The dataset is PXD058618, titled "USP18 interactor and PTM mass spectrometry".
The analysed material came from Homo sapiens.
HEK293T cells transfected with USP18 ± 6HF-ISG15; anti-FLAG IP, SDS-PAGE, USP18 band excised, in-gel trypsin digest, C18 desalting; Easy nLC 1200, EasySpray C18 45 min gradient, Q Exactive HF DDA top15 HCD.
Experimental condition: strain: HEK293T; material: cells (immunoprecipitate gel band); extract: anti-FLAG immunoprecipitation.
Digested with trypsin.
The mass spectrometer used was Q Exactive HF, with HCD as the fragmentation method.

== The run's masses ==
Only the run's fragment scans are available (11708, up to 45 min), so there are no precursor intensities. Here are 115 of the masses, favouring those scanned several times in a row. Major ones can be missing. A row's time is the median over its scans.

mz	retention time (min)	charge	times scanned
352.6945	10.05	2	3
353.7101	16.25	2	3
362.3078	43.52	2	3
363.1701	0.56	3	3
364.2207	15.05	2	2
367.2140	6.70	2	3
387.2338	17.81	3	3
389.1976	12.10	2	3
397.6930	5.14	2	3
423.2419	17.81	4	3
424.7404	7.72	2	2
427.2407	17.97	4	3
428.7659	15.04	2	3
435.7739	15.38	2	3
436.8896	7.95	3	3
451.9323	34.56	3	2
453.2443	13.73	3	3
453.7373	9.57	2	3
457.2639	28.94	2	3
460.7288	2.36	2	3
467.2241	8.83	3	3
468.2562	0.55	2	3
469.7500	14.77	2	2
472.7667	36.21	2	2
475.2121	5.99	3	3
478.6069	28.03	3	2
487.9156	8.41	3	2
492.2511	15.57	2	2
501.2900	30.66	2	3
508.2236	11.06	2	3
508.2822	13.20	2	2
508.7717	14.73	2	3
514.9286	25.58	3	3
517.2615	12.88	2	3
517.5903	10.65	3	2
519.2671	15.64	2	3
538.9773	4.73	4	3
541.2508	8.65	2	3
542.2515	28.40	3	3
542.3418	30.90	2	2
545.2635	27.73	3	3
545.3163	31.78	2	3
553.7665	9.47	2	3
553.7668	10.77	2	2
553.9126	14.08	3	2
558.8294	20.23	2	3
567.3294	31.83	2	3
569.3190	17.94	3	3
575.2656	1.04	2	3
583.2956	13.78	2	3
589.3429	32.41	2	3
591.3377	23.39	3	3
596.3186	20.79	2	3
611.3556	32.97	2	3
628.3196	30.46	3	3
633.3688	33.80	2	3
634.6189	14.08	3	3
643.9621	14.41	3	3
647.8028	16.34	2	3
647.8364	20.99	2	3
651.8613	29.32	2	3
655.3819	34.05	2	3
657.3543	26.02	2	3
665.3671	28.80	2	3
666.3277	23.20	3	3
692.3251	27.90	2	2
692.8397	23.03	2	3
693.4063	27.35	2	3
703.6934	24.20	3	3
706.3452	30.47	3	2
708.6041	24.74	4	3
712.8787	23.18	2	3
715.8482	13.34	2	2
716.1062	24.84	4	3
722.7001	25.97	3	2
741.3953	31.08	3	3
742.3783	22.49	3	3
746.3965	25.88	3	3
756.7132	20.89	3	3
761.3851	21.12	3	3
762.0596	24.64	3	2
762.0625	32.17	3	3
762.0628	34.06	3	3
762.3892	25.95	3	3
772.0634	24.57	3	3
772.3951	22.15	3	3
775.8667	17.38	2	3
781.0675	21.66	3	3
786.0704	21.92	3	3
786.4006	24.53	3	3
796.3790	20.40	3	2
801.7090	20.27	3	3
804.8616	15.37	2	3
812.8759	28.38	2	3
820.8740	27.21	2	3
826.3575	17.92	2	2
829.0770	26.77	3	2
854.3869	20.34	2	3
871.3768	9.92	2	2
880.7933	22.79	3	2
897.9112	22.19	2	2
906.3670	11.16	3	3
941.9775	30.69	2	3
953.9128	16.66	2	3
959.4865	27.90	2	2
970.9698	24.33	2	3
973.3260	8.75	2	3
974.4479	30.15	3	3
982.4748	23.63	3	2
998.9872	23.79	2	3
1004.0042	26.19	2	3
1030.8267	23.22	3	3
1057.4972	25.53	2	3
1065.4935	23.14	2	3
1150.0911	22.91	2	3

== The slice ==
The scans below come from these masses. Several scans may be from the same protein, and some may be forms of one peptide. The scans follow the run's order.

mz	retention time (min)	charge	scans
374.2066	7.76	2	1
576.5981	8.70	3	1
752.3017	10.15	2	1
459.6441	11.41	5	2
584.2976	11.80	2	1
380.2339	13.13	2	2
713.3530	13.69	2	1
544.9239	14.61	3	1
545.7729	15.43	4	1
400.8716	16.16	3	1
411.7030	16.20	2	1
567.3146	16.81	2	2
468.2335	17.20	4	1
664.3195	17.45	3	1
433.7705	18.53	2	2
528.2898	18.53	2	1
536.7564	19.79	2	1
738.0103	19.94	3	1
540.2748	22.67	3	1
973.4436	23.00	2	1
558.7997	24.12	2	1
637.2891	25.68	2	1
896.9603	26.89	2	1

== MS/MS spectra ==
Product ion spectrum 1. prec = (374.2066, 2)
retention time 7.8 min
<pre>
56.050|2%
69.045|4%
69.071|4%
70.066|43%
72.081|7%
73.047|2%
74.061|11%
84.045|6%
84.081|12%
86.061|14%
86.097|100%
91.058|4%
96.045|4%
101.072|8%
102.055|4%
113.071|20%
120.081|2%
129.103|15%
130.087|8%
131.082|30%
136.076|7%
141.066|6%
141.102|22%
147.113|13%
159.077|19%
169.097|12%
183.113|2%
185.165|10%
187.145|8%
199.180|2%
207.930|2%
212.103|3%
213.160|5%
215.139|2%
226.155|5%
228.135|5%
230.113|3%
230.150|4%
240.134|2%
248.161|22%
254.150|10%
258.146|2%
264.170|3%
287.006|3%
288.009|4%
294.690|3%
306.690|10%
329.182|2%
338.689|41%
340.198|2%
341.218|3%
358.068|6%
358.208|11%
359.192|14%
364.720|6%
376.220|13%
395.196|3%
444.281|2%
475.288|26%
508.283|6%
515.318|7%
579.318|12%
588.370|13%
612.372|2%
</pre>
Sequence: APALM[Oxidation]TK
Conf.: 99%
From: Dehydrogenase/reductase SDR family member 4 (DHRS4, Q9BTZ2) (or a close relative)
Assigned peaks:
P immonium	70.066
T immonium	74.061
K-NH3 immonium	84.081
L/I immonium	86.097
y1-H2O+	129.103
y1-NH3+	130.087
a2+	141.102
y1+	147.113
b2+	169.097
y2-H2O+	230.150
b3+	240.134
y2+	248.161
y6-CH4SO++	306.690
y6++	338.689
y3+	395.196
y4-CH4SO+	444.281
y4+	508.283
y5-CH4SO+	515.318
y5+	579.318
y6-CH4SO+	612.372

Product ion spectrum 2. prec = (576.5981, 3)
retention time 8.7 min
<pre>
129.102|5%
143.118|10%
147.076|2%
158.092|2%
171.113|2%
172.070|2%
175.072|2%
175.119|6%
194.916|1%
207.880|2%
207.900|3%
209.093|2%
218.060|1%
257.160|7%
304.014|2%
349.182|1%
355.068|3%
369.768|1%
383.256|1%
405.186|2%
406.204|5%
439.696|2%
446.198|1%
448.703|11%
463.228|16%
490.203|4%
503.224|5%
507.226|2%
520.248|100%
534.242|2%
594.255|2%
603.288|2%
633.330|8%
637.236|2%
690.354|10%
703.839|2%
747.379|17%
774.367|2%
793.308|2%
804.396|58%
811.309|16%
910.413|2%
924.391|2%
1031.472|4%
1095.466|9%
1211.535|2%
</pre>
Sequence: SSM[Oxidation]KGSC[Carbamidomethyl]GIGGGIGGGSSR
Conf.: 99%
From: Keratin, type I cytoskeletal 14 (KRT14, P02533) (or a close relative), a common contaminant
Assigned peaks:
GI-CO internal	143.118
a2+	147.076
y1-NH3+	158.092
GI internal	171.113
GGG internal	172.070
b2+	175.072
y1+	175.119
C[Carbamidomethyl]G internal	218.060
y3+	349.182
y4+	406.204
y5-NH3+	446.198
y5+	463.228
b5-NH3+	490.203
y6-NH3+	503.224
b5+	507.226
y6+	520.248
b6+	594.255
y7+	633.330
y8+	690.354
y16++	703.839
y9+	747.379
b8-H2O+	793.308
y10+	804.396
b8+	811.309
b9+	924.391
b12+	1095.466

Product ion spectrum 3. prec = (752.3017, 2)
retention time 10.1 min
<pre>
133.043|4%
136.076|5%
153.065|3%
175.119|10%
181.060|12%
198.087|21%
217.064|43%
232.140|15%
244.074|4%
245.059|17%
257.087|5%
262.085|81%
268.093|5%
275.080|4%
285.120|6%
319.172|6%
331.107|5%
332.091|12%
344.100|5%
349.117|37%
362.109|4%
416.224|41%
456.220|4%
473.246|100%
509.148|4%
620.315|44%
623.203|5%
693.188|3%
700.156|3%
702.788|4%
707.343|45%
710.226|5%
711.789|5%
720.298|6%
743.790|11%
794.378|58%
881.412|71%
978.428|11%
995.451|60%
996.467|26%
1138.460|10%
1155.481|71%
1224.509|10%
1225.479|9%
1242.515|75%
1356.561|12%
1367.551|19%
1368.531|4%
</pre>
Sequence: M[Oxidation]NSC[Carbamidomethyl]NSSSFGPSGR
Conf.: 99%
From: Homeobox protein Hox-B6 (HOXB6, P17509)
Assigned peaks:
C(cam) immonium	133.043
y1+	175.119
b2-CH4SO+	198.087
y2+	232.140
b2-H2O+	244.074
b2-NH3+	245.059
b2+	262.085
C[Carbamidomethyl]N internal	275.080
b3-CH4SO+	285.120
y3+	319.172
b3-H2O+	331.107
b3-NH3+	332.091
NSC[Carbamidomethyl]-H2O internal	344.100
b3+	349.117
NSC[Carbamidomethyl] internal	362.109
y4+	416.224
y5-NH3+	456.220
y5+	473.246
b4+	509.148
y6+	620.315
y7+	707.343
b6+	710.226
p-CH4SO++	720.298
p-NH3++	743.790
y8+	794.378
y9+	881.412
y10-NH3+	978.428
y10+	995.451
y11-NH3+	1138.460
y11+	1155.481
y12-H2O+	1224.509
y12-NH3+	1225.479
y12+	1242.515
y13+	1356.561

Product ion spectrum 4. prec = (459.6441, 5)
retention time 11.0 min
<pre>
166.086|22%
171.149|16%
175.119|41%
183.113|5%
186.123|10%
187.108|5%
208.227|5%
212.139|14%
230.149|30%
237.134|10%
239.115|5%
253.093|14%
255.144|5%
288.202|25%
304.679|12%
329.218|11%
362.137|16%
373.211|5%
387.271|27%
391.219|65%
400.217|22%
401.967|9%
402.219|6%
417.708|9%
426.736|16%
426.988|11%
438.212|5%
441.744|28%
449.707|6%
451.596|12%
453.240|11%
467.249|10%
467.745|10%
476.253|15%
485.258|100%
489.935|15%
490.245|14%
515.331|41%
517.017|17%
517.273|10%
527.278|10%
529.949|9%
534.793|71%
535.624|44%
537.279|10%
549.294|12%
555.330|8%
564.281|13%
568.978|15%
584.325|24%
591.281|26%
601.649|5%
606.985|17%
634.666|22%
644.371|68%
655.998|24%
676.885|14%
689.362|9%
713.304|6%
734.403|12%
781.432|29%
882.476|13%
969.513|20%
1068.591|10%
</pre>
Sequence: TKVM[Oxidation]DVHDGKVVSTHEQVLR
Conf.: 99%
From: Keratin, type I cytoskeletal 14 (KRT14, P02533) (or a close relative), a common contaminant
Assigned peaks:
y1+	175.119
GK internal	186.123
VS internal	187.108
b2-H2O+	212.139
b2+	230.149
VH internal	237.134
TH internal	239.115
HD internal	253.093
y2+	288.202
b3+	329.218
VM[Oxidation]D internal	362.137
y3+	387.271
y6++	391.219
DGKV internal	400.217
HDGK internal	438.212
y7++	441.744
y12+++	451.596
b4+	476.253
y8++	485.258
y13+++	489.935
y4+	515.331
b5-CH4SO+	527.278
y9++	534.793
y14+++	535.624
b10++	564.281
y10++	584.325
b5+	591.281
y16+++	606.985
y5+	644.371
y17+++	655.998
y12++	676.885
y13++	734.403
y6+	781.432
y7+	882.476
y8+	969.513

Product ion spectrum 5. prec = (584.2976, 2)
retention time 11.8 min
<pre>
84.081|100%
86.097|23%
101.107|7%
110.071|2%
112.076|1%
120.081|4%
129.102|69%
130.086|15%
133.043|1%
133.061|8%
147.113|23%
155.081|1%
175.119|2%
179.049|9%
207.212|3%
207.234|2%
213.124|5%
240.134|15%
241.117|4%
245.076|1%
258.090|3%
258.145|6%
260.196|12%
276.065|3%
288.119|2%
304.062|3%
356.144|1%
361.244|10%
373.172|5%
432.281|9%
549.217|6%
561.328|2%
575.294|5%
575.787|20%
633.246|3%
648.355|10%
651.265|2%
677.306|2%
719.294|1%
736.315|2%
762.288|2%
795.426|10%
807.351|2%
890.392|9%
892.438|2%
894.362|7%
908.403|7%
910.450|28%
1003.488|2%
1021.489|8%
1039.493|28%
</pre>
Sequence: KEDFSEATLK
Conf.: 99%
From: Quinone oxidoreductase PIG3 (TP53I3, Q53FA7)
Assigned peaks:
K-NH3 immonium	84.081
L/I immonium	86.097
a1+	101.107
F immonium	120.081
y1-H2O+	129.102
y1-NH3+	130.086
y1+	147.113
b2-H2O+	240.134
b2-NH3+	241.117
ED internal	245.076
b2+	258.145
y2+	260.196
SEA internal	288.119
b3-NH3+	356.144
y3+	361.244
b3+	373.172
y4+	432.281
y5+	561.328
p-H2O++	575.294
p-NH3++	575.787
y6+	648.355
b6-NH3+	719.294
b6+	736.315
y7+	795.426
b7+	807.351
b8-H2O+	890.392
y8-H2O+	892.438
b8+	908.403
y8+	910.450
b9+	1021.489
y9+	1039.493

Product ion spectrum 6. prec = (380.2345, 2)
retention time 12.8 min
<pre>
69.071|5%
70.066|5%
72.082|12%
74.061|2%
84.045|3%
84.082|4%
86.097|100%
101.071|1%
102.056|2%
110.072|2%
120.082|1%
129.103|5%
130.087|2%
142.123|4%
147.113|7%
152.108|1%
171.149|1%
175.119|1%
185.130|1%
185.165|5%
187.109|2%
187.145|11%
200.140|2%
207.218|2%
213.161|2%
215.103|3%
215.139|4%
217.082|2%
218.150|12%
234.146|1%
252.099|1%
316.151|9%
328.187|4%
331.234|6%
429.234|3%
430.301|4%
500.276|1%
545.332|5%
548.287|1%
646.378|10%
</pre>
Sequence: ITDVLAK
Conf.: 85%
Competing matches: TLVDIAK (15%)
More than one sequence is compatible with the scan.
From: Protein CMSS1 (CMSS1, Q9BQ75)
Assigned peaks (best match):
V immonium	72.082
T immonium	74.061
K-NH3 immonium	84.082
L/I immonium	86.097
y1-H2O+	129.103
y1-NH3+	130.087
y1+	147.113
LA internal	185.130
VL-CO internal	185.165
DV-CO internal	187.109
a2+	187.145
y2-H2O+	200.140
VL internal	213.161
DV internal	215.103
b2+	215.139
TD internal	217.082
y2+	218.150
TDV internal	316.151
DVL internal	328.187
y3+	331.234
b4+	429.234
y4+	430.301
y5+	545.332
y6+	646.378

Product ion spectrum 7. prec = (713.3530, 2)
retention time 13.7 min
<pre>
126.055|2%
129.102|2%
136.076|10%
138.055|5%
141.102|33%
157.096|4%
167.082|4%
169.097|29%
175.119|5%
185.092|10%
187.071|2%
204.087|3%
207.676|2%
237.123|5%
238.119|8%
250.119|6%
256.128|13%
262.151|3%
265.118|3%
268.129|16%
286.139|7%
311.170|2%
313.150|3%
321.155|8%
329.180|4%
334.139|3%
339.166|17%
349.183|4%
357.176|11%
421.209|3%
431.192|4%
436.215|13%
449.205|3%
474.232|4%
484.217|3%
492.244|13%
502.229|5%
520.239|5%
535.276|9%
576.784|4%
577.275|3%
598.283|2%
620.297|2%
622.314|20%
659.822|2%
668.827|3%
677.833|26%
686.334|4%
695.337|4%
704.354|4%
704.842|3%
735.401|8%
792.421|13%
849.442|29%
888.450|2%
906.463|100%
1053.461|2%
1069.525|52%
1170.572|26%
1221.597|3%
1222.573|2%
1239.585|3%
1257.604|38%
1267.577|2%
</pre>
Sequence: APSTYGGGLSVSSSR
Conf.: 99%
From: Keratin, type I cytoskeletal 14 (KRT14, P02533) (or a close relative), a common contaminant
Assigned peaks:
Y immonium	136.076
a2+	141.102
PS-CO internal	157.096
PS-H2O internal	167.082
b2+	169.097
y1+	175.119
PS internal	185.092
TY-CO internal	237.123
b3-H2O+	238.119
b3+	256.128
y2+	262.151
TY internal	265.118
PST-H2O internal	268.129
PST internal	286.139
a4+	329.180
b4-H2O+	339.166
y3+	349.183
b4+	357.176
y4+	436.215
PSTY internal	449.205
a5+	492.244
b5-H2O+	502.229
b5+	520.239
y12-H2O++	576.784
y12-NH3++	577.275
y13-H2O++	620.297
y6+	622.314
y14-H2O++	668.827
y14++	677.833
p-NH3++	704.842
y7+	735.401
y8+	792.421
y9+	849.442
y10-H2O+	888.450
y10+	906.463
y11+	1069.525
y12+	1170.572
y13-H2O+	1239.585
y13+	1257.604

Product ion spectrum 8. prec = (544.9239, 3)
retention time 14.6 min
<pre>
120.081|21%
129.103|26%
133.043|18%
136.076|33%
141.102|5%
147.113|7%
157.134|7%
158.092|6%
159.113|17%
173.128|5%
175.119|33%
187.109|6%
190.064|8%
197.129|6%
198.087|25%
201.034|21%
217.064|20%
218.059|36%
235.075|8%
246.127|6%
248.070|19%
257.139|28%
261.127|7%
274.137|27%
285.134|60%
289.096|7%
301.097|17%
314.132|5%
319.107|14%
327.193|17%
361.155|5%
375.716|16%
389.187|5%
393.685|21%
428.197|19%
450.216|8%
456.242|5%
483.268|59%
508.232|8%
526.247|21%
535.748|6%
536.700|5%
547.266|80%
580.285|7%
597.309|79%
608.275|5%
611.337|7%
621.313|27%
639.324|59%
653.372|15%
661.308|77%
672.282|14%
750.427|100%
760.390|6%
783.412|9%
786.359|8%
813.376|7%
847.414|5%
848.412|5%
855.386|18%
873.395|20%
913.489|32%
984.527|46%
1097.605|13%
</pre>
Sequence: HFPGSLM[Oxidation]SVNPGM[Oxidation]AR
Conf.: 99%
From: Phosphatidylserine decarboxylase proenzyme, mitochondrial (PISD, Q9UG56)
Assigned peaks:
F immonium	120.081
y1-NH3+	158.092
SV-CO internal	159.113
y1+	175.119
SV internal	187.109
M[Oxidation]S-H2O internal	217.064
M[Oxidation]S internal	235.075
a2+	257.139
LM[Oxidation] internal	261.127
y5++	274.137
b2+	285.134
b7++	393.685
b8-H2O++	428.197
y4+	450.216
y5-CH4SO+	483.268
b5-H2O+	508.232
b5+	526.247
y5+	547.266
y6-CH4SO+	597.309
b6-H2O+	621.313
b6+	639.324
y6+	661.308
y7+	760.390
y8-CH4SO+	783.412
b7+	786.359
y8+	847.414
y8+ isotope	848.412
b8-H2O+	855.386
b8+	873.395

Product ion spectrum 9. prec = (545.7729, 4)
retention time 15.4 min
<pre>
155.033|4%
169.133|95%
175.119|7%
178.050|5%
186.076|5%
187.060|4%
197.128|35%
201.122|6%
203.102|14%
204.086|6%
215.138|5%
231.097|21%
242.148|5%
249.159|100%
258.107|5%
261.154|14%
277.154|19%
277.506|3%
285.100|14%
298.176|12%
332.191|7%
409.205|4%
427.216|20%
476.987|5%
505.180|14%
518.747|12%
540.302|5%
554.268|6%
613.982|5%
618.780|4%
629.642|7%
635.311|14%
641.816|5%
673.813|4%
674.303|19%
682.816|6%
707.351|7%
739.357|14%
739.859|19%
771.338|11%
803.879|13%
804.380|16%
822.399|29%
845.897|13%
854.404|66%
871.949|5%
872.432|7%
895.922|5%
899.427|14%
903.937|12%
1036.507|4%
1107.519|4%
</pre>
Sequence: IYPVTEIQEAHKYM[Oxidation]EANK
Conf.: 99%
From: Quinone oxidoreductase PIG3 (TP53I3, Q53FA7)
Assigned peaks:
PV-CO internal	169.133
PV internal	197.128
VT internal	201.122
TE-CO internal	203.102
TE internal	231.097
IQ internal	242.148
a2+	249.159
QE internal	258.107
y2+	261.154
b2+	277.154
PVT internal	298.176
y3+	332.191
PVTE internal	427.216
y8++	518.747
PVTEI internal	540.302
y9++	554.268
y10++	618.780
y16+++	635.311
y11-H2O++	673.813
y11-NH3++	674.303
y11++	682.816
y12++	739.357
y12++ isotope	739.859
y6+	771.338
y13++	803.879
y13++ isotope	804.380
y14-CH4SO++	822.399
y14-NH3++	845.897
y14++	854.404
y7+	899.427
y15++	903.937
y9+	1107.519

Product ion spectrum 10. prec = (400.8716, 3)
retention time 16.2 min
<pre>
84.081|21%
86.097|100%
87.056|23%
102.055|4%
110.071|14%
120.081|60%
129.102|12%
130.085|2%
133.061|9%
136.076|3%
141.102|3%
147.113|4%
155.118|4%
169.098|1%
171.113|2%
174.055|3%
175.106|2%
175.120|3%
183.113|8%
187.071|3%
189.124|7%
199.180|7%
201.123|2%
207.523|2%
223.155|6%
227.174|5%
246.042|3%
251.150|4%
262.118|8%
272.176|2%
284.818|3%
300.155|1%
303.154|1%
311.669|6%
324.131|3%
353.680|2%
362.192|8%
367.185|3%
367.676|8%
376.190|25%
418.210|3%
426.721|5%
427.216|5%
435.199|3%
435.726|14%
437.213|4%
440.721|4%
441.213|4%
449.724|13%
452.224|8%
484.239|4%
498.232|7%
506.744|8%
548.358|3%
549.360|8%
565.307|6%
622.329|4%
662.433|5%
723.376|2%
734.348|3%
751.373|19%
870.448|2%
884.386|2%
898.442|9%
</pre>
Sequence: KGEHLGEFNLG
Conf.: 99%
From: Phosphatidylserine decarboxylase proenzyme, mitochondrial (PISD, Q9UG56)
Assigned peaks:
K-NH3 immonium	84.081
L/I immonium	86.097
N immonium	87.056
E immonium	102.055
H immonium	110.071
F immonium	120.081
b2-NH3+	169.098
y2-H2O+	171.113
GE internal	187.071
y2+	189.124
HL-CO internal	223.155
HL internal	251.150
FN internal	262.118
LGE internal	300.155
b6-NH3++	303.154
b6++	311.669
GEH internal	324.131
b7-H2O++	367.185
b7-NH3++	367.676
b7++	376.190
b4-NH3+	435.199
GEHL internal	437.213
b8-H2O++	440.721
b8-NH3++	441.213
b8++	449.724
b4+	452.224
b9-NH3++	498.232
b9++	506.744
b5+	565.307
b6+	622.329
a7+	723.376
b7-NH3+	734.348
b7+	751.373
a8+	870.448
b8+	898.442

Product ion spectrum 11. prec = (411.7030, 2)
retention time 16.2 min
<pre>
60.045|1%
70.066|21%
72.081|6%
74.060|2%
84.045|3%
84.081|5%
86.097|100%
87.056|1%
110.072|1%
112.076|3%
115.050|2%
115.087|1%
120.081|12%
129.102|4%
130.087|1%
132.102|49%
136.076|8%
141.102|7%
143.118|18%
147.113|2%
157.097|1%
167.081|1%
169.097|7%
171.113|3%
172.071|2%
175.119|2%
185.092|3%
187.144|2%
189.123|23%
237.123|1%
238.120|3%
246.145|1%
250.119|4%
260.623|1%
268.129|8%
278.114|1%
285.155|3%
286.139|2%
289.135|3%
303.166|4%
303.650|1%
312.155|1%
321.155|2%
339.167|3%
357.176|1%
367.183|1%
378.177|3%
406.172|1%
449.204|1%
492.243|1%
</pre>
Compared with scan 7, the neutral mass is about 603.30 Da lighter. Recurring here: that scan's b2+ and b4+. Shifted by that mass: that scan's y7+ to 132.102 (y1+ here), y8+ to 189.123 (y2+ here), y9+ to 246.145 (y3+ here), y10+ to 303.166 (y4+ here).
Sequence: APSTYGGGL
Conf.: 99%
From: Keratin, type I cytoskeletal 14 (KRT14, P02533) (or a close relative), a common contaminant
Assigned peaks:
S immonium	60.045
P immonium	70.066
T immonium	74.060
L/I immonium	86.097
GG-CO internal	87.056
GG internal	115.050
y1+	132.102
Y immonium	136.076
a2+	141.102
PS-CO internal	157.097
PS-H2O internal	167.081
b2+	169.097
y2-H2O+	171.113
GGG internal	172.071
PS internal	185.092
y2+	189.123
b3-H2O+	238.120
y3+	246.145
PST-H2O internal	268.129
YGG internal	278.114
y4-H2O+	285.155
PST internal	286.139
y4+	303.166
b4-H2O+	339.167
b4+	357.176
PSTY internal	449.204

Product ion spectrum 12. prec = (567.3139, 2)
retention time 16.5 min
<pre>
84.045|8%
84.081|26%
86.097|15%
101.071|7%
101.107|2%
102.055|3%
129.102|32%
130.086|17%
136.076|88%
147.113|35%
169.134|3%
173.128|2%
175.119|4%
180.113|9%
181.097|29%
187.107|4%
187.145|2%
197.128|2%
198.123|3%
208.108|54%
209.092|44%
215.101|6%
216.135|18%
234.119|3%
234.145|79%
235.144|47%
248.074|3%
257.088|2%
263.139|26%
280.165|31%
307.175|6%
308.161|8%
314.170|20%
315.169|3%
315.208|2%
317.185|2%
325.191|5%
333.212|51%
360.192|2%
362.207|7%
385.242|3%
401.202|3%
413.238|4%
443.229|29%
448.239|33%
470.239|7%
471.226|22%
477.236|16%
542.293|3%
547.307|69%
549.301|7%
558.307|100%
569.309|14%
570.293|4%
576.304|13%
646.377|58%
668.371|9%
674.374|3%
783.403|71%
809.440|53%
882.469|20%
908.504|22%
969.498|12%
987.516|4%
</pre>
Sequence: QPVYVVDVSK
Conf.: 99%
From: NADH dehydrogenase [ubiquinone] 1 alpha subcomplex subunit 9, mitochondrial (NDUFA9, Q16795)
Assigned peaks:
Q-NH3 immonium	84.045
K-NH3 immonium	84.081
a1+	101.071
K immonium	101.107
y1-H2O+	129.102
y1-NH3+	130.086
Y immonium	136.076
y1+	147.113
PV-CO internal	169.134
VS internal	187.107
PV internal	197.128
a2+	198.123
b2-H2O+	208.108
b2-NH3+	209.092
VD internal	215.101
y2-H2O+	216.135
y2+	234.145
VY-CO internal	235.144
VY internal	263.139
b3-H2O+	307.175
b3-NH3+	308.161
VVD internal	314.170
b3+	325.191
y3+	333.212
PVY internal	360.192
VYV internal	362.207
VDVS internal	401.202
VVDV internal	413.238
y4+	448.239
b4-H2O+	470.239
b4-NH3+	471.226
YVVD internal	477.236
y5+	547.307
p-H2O++	558.307
b5-H2O+	569.309
b5-NH3+	570.293
y6+	646.377
b6-H2O+	668.371
b7-H2O+	783.403
y7+	809.440
b8-H2O+	882.469
y8+	908.504
b9-H2O+	969.498
b9+	987.516

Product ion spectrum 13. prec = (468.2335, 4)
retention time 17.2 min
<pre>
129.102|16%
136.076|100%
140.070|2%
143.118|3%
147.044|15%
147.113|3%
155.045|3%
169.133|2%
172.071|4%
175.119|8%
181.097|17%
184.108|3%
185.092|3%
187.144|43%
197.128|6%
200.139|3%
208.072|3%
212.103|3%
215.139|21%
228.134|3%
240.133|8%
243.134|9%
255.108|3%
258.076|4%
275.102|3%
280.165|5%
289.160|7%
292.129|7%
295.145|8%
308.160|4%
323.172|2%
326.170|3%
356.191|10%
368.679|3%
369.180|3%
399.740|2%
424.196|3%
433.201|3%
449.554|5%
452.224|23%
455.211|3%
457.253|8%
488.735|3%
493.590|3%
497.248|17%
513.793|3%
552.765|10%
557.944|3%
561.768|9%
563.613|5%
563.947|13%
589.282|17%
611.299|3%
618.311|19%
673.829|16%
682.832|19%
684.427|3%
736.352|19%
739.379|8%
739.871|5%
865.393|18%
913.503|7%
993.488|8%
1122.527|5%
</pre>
Sequence: YQTLELEKEFHYNR
Conf.: 99%
From: Homeobox protein Hox-B6 (HOXB6, P17509) (or a close relative)
Assigned peaks:
Y immonium	136.076
y1+	175.119
TL-CO internal	187.144
TL-H2O internal	197.128
TL internal	215.139
LE internal	243.134
b2-NH3+	275.102
y2+	289.160
b2+	292.129
y4++	295.145
y5++	368.679
y6-H2O++	424.196
y6++	433.201
y3+	452.224
y7-NH3++	488.735
y7++	497.248
y8-H2O++	552.765
y8++	561.768
y4+	589.282
y9++	618.311
y10-H2O++	673.829
y10++	682.832
y5+	736.352
y11++	739.379
y6+	865.393
y7+	993.488
y8+	1122.527

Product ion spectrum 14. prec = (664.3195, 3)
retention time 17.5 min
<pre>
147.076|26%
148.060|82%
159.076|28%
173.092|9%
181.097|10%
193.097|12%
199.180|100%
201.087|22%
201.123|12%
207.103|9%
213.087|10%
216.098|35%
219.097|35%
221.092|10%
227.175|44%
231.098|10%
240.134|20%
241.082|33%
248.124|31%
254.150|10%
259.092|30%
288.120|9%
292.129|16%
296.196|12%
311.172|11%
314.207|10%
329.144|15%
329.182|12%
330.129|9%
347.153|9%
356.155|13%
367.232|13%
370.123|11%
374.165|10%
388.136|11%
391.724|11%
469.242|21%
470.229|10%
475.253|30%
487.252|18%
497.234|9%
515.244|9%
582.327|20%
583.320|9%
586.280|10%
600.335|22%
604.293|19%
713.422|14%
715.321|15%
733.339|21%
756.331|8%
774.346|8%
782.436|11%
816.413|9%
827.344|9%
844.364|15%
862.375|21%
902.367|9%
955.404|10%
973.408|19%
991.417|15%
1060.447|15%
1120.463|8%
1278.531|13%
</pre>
Sequence: LLSASQLSAEEEEEKQAE
Conf.: 99%
From: Homeobox protein Hox-B6 (HOXB6, P17509)
Assigned peaks:
y1+	148.060
SA internal	159.076
a2+	199.180
y2-H2O+	201.087
LS internal	201.123
SQ internal	216.098
y2+	219.097
b2+	227.175
EE-CO internal	231.098
EE-H2O internal	241.082
EE internal	259.092
SAE internal	288.120
b3-H2O+	296.196
SQL-H2O internal	311.172
b3+	314.207
y3-H2O+	329.144
SQL internal	329.182
y3-NH3+	330.129
y3+	347.153
b4-H2O+	367.232
EEE-H2O internal	370.123
SASQ internal	374.165
EEE internal	388.136
y4+	475.253
EEKQ internal	515.244
b6-H2O+	582.327
y5-H2O+	586.280
b6+	600.335
y5+	604.293
b7+	713.422
y6-H2O+	715.321
y6+	733.339
b8-H2O+	782.436
y7-H2O+	844.364
y7+	862.375
y8-H2O+	973.408
y8+	991.417
y9+	1120.463
y11+	1278.531

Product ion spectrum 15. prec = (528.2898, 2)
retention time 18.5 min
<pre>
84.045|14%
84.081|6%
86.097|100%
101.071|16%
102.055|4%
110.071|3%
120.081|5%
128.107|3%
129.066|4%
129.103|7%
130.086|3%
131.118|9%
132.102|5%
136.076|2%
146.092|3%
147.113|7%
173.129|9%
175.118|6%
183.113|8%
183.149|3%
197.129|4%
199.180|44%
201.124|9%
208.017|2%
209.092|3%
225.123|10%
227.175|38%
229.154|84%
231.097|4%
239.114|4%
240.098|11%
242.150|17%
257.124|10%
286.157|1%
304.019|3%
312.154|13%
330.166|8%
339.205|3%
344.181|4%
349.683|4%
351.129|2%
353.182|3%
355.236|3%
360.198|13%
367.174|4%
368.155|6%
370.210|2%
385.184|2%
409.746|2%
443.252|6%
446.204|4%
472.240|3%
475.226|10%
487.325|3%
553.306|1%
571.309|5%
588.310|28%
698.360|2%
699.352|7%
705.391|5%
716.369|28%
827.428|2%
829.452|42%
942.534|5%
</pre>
Sequence: VTELQQQPL
Conf.: 99%
From: Leucine-rich repeat-containing protein 59 (LRRC59, Q96AG4)
Assigned peaks:
E-H2O immonium	84.045
L/I immonium	86.097
Q immonium	101.071
E immonium	102.055
y1+	132.102
a2+	173.129
b2-H2O+	183.113
b2+	201.124
y2+	229.154
b3-H2O+	312.154
b3+	330.166
y3-H2O+	339.205
TEL internal	344.181
LQQ internal	370.210
QQQ internal	385.184
b4+	443.252
TELQ internal	472.240
b5+	571.309
b7+	827.428

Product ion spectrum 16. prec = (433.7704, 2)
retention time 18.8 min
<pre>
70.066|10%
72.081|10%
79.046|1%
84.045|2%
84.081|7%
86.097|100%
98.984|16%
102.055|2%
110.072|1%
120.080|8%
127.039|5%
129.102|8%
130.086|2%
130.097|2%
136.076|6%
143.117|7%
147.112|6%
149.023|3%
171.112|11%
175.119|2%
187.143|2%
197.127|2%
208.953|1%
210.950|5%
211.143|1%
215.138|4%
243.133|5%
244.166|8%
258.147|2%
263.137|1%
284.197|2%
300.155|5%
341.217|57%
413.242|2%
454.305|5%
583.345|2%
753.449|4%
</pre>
Sequence: LGLEIPPK
Conf.: 99%
From: Phosphatidylserine decarboxylase proenzyme, mitochondrial (PISD, Q9UG56)
Assigned peaks:
P immonium	70.066
E-H2O immonium	84.045
K-NH3 immonium	84.081
L/I immonium	86.097
E immonium	102.055
y1-H2O+	129.102
y1-NH3+	130.086
a2+	143.117
y1+	147.112
b2+	171.112
IP internal	211.143
LE-CO internal	215.138
LE internal	243.133
y2+	244.166
b3+	284.197
GLE internal	300.155
y3+	341.217
b4+	413.242
y4+	454.305
y5+	583.345
y7+	753.449

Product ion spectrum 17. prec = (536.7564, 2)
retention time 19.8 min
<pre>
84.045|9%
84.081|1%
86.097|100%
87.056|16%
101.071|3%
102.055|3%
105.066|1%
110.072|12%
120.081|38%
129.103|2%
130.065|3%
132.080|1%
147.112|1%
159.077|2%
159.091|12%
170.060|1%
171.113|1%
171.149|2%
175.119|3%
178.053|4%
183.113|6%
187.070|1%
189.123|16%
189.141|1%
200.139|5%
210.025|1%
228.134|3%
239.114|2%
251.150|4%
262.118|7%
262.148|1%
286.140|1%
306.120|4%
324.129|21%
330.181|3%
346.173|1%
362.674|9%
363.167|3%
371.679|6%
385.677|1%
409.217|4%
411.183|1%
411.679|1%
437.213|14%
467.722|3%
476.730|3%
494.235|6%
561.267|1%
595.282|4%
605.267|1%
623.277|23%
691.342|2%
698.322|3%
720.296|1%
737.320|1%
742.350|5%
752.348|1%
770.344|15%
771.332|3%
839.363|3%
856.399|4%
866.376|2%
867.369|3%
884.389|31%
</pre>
Against scan 10, the neutral mass is about 128.09 Da lighter. Recurring here: scan 10's y2+. Shifted by that mass: scan 10's b4+ to 324.129 (b3+ here), b5+ to 437.213 (b4+ here), b6+ to 494.235 (b5+ here), b7+ to 623.277 (b6+ here), b8+ to 770.344 (b7+ here).
Sequence: GEHLGEFNLG
Conf.: 99%
From: Phosphatidylserine decarboxylase proenzyme, mitochondrial (PISD, Q9UG56)
Assigned peaks:
E-H2O immonium	84.045
L/I immonium	86.097
N immonium	87.056
E immonium	102.055
H immonium	110.072
F immonium	120.081
a2+	159.077
y2-H2O+	171.113
b2+	187.070
y2+	189.123
NL-CO internal	200.139
NL internal	228.134
HL internal	251.150
FN internal	262.118
y3-NH3+	286.140
b3-H2O+	306.120
b3+	324.129
b7++	385.677
a4+	409.217
b4+	437.213
b5+	494.235
y5-H2O+	561.267
a6+	595.282
b6-H2O+	605.267
b6+	623.277
a7+	742.350
b7+	770.344
a8+	856.399
b8-H2O+	866.376
b8-NH3+	867.369
b8+	884.389

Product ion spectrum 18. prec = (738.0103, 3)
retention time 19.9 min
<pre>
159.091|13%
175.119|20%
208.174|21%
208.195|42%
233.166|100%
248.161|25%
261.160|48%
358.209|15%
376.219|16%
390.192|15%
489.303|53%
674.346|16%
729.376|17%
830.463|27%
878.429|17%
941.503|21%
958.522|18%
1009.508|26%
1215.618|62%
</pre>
Sequence: none found

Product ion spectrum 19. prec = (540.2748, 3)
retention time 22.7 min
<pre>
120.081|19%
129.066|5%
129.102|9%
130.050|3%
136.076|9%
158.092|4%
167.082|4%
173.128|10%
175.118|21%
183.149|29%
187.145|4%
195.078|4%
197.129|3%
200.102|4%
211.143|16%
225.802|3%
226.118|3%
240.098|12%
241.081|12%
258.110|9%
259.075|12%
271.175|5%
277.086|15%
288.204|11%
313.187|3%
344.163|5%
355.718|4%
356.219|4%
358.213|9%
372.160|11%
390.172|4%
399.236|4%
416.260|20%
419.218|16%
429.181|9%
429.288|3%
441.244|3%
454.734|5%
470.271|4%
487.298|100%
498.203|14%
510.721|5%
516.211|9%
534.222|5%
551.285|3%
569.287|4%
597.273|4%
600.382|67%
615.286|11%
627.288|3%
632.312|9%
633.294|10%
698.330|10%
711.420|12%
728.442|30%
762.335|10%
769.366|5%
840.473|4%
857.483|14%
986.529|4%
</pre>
Sequence: EM[Oxidation]IGSVEEQLAQLR
Conf.: 99%
From: Keratin, type I cytoskeletal 14 (KRT14, P02533) (or a close relative), a common contaminant
Assigned peaks:
y1-NH3+	158.092
y1+	175.118
AQ internal	200.102
EQ-H2O internal	240.098
EQ internal	258.110
b2-H2O+	259.075
y2-NH3+	271.175
b2+	277.086
y2+	288.204
QLA internal	313.187
b3-H2O+	372.160
b3+	390.172
y3-NH3+	399.236
y3+	416.260
b4-H2O+	429.181
QLAQ internal	441.244
y4-NH3+	470.271
y4+	487.298
b5-H2O+	516.211
b5+	534.222
y5+	600.382
b6-H2O+	615.286
b6+	633.294
y6-NH3+	711.420
y6+	728.442
b7+	762.335
y7+	857.483
y8+	986.529

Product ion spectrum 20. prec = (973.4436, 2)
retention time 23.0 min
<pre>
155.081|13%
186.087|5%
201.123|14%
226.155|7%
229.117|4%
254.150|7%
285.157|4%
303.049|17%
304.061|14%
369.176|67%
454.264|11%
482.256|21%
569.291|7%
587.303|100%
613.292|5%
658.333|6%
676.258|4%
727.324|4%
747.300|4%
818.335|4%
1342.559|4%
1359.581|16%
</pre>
Sequence: GQVGGDVNVEM[Oxidation]DAAPGVDLS
Conf.: 90%
From: Keratin, type I cytoskeletal 14 (KRT14, P02533) (or a close relative), a common contaminant
Assigned peaks:
PG internal	155.081
b2+	186.087
y2-H2O+	201.123
VE internal	229.117
PGV internal	254.150
b3+	285.157
PGVD internal	369.176
PGVDL internal	482.256
y6-H2O+	569.291
y6+	587.303
b7+	613.292
y7+	658.333
b8+	727.324
b14-NH3+	1342.559
b14+	1359.581

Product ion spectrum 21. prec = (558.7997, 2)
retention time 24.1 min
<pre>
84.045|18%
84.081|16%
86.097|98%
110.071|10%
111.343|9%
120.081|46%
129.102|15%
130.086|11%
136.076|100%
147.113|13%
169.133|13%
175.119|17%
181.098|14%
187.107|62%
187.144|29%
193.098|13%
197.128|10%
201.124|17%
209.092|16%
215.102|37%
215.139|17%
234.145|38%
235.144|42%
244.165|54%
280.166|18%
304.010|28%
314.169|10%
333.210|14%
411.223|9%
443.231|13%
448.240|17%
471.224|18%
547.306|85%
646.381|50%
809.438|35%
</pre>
Compared with scan 12, this peptide measures about 17.03 Da lighter. Shared peaks include that scan's y1+, y2+, y3+, y4+, y5+, y6+ and y7+.
Sequence: [Gln->pyro-Glu]-QPVYVVDVSK
Conf.: 99%
From: NADH dehydrogenase [ubiquinone] 1 alpha subcomplex subunit 9, mitochondrial (NDUFA9, Q16795)
Assigned peaks:
a1+	84.045
K-NH3 immonium	84.081
y1-H2O+	129.102
y1-NH3+	130.086
Y immonium	136.076
y1+	147.113
PV-CO internal	169.133
a2+	181.098
VS internal	187.107
PV internal	197.128
b2+	209.092
VD internal	215.102
y2+	234.145
a3+	280.166
VVD internal	314.169
y3+	333.210
a4+	443.231
y4+	448.240
b4+	471.224
y5+	547.306
y6+	646.381
y7+	809.438

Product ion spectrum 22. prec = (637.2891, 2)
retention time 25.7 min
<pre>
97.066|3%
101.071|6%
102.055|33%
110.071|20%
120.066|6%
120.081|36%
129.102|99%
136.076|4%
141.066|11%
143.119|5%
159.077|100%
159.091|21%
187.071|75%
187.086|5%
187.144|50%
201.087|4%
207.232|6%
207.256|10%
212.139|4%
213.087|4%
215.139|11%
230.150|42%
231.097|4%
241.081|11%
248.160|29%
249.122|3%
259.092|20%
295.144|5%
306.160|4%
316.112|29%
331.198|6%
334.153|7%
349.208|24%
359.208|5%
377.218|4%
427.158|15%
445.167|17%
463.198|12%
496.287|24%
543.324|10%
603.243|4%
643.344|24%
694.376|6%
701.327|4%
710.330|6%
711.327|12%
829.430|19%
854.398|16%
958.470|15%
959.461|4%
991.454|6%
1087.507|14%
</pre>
Sequence: DAEEWFFTKT
Conf.: 99%
From: Keratin, type I cytoskeletal 14 (KRT14, P02533) (or a close relative), a common contaminant
Assigned peaks:
y1-H2O+	102.055
y1+	120.066
F immonium	120.081
a2+	159.077
W immonium	159.091
b2+	187.071
AE internal	201.087
y2-H2O+	230.150
EE-CO internal	231.097
EE-H2O internal	241.081
y2+	248.160
FT internal	249.122
EE internal	259.092
FF internal	295.144
WF-CO internal	306.160
b3+	316.112
y3-H2O+	331.198
WF internal	334.153
y3+	349.208
FTK-H2O internal	359.208
FTK internal	377.218
EWF internal	463.198
y5+	643.344
y6+	829.430
y7+	958.470
y8+	1087.507

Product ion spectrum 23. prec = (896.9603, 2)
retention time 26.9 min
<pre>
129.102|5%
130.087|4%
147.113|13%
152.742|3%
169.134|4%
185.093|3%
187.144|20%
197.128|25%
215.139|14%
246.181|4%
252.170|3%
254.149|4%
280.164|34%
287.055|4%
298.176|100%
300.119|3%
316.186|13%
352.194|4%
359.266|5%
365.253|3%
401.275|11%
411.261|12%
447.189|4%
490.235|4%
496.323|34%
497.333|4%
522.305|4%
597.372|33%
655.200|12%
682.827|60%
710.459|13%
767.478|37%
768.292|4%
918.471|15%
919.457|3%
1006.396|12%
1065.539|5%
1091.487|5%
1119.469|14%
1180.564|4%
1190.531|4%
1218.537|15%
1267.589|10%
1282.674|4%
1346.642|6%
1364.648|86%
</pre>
Sequence: LTTLPSDFC[Trioxidation]GLTHLVK
Conf.: 90%
From: Leucine-rich repeat-containing protein 59 (LRRC59, Q96AG4)
Assigned peaks:
y1-H2O+	129.102
y1-NH3+	130.087
y1+	147.113
PS internal	185.093
a2+	187.144
b2-H2O+	197.128
b2+	215.139
y2+	246.181
b3-H2O+	298.176
PSD internal	300.119
b3+	316.186
y3+	359.266
b4-H2O+	411.261
PSDF internal	447.189
y4+	496.323
y5+	597.372
PSDFC[Trioxidation]G internal	655.200
y12++	682.827
y6+	710.459
y7+	767.478
y8+	918.471
y9+	1065.539
y10+	1180.564
y11+	1267.589
y12-H2O+	1346.642
y12+	1364.648

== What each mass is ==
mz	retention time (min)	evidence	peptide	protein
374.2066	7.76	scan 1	APALM[Oxidation]TK	DHRS4 (or a close relative)
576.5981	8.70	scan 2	SSM[Oxidation]KGSC[Carbamidomethyl]GIGGGIGGGSSR	KRT14 (or a close relative), a contaminant
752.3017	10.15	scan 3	M[Oxidation]NSC[Carbamidomethyl]NSSSFGPSGR	HOXB6
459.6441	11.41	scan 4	TKVM[Oxidation]DVHDGKVVSTHEQVLR	KRT14 (or a close relative), a contaminant
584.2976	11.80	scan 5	KEDFSEATLK	TP53I3
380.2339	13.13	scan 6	ITDVLAK	CMSS1
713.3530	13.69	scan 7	APSTYGGGLSVSSSR	KRT14 (or a close relative), a contaminant
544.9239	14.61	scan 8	HFPGSLM[Oxidation]SVNPGM[Oxidation]AR	PISD
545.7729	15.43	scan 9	IYPVTEIQEAHKYM[Oxidation]EANK	TP53I3
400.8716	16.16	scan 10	KGEHLGEFNLG	PISD
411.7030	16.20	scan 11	APSTYGGGL	KRT14 (or a close relative), a contaminant
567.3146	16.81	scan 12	QPVYVVDVSK	NDUFA9
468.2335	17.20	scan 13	YQTLELEKEFHYNR	HOXB6 (or a close relative)
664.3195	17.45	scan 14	LLSASQLSAEEEEEKQAE	HOXB6
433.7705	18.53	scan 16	LGLEIPPK	PISD
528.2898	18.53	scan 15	VTELQQQPL	LRRC59
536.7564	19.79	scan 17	GEHLGEFNLG	PISD
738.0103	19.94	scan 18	unassigned	-
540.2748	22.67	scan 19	EM[Oxidation]IGSVEEQLAQLR	KRT14 (or a close relative), a contaminant
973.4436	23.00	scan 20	GQVGGDVNVEM[Oxidation]DAAPGVDLS	KRT14 (or a close relative), a contaminant
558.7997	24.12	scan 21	[Gln->pyro-Glu]-QPVYVVDVSK	NDUFA9
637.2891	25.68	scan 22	DAEEWFFTKT	KRT14 (or a close relative), a contaminant
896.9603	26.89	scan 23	LTTLPSDFC[Trioxidation]GLTHLVK	LRRC59

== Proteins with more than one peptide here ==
- Scans 2, 4, 7, 11, 19, 20 and 22: 7 peptides of Keratin, type I cytoskeletal 14 (KRT14, P02533), a common contaminant. These scans cover residues 12-30, 42-56, 262-281, 301-310, 375-388 and 450-469 of its 472 residues. 2 of the peptides could also come from a close relative.
- Scans 3, 13 and 14: 3 peptides of Homeobox protein Hox-B6 (HOXB6, P17509). These scans cover residues 134-147, 156-169 and 207-224 of its 224 residues. 1 of the peptides could also come from a close relative.
- Scans 5 and 9: 2 peptides of Quinone oxidoreductase PIG3 (TP53I3, Q53FA7). These scans cover residues 194-203 and 304-321 of its 332 residues.
- Scans 8, 10, 16 and 17: 4 peptides of Phosphatidylserine decarboxylase proenzyme, mitochondrial (PISD, Q9UG56). These scans cover residues 94-101, 279-293 and 367-377 of its 409 residues.
- Scans 15 and 23: 2 peptides of Leucine-rich repeat-containing protein 59 (LRRC59, Q96AG4). These scans cover residues 51-66 and 268-276 of its 307 residues.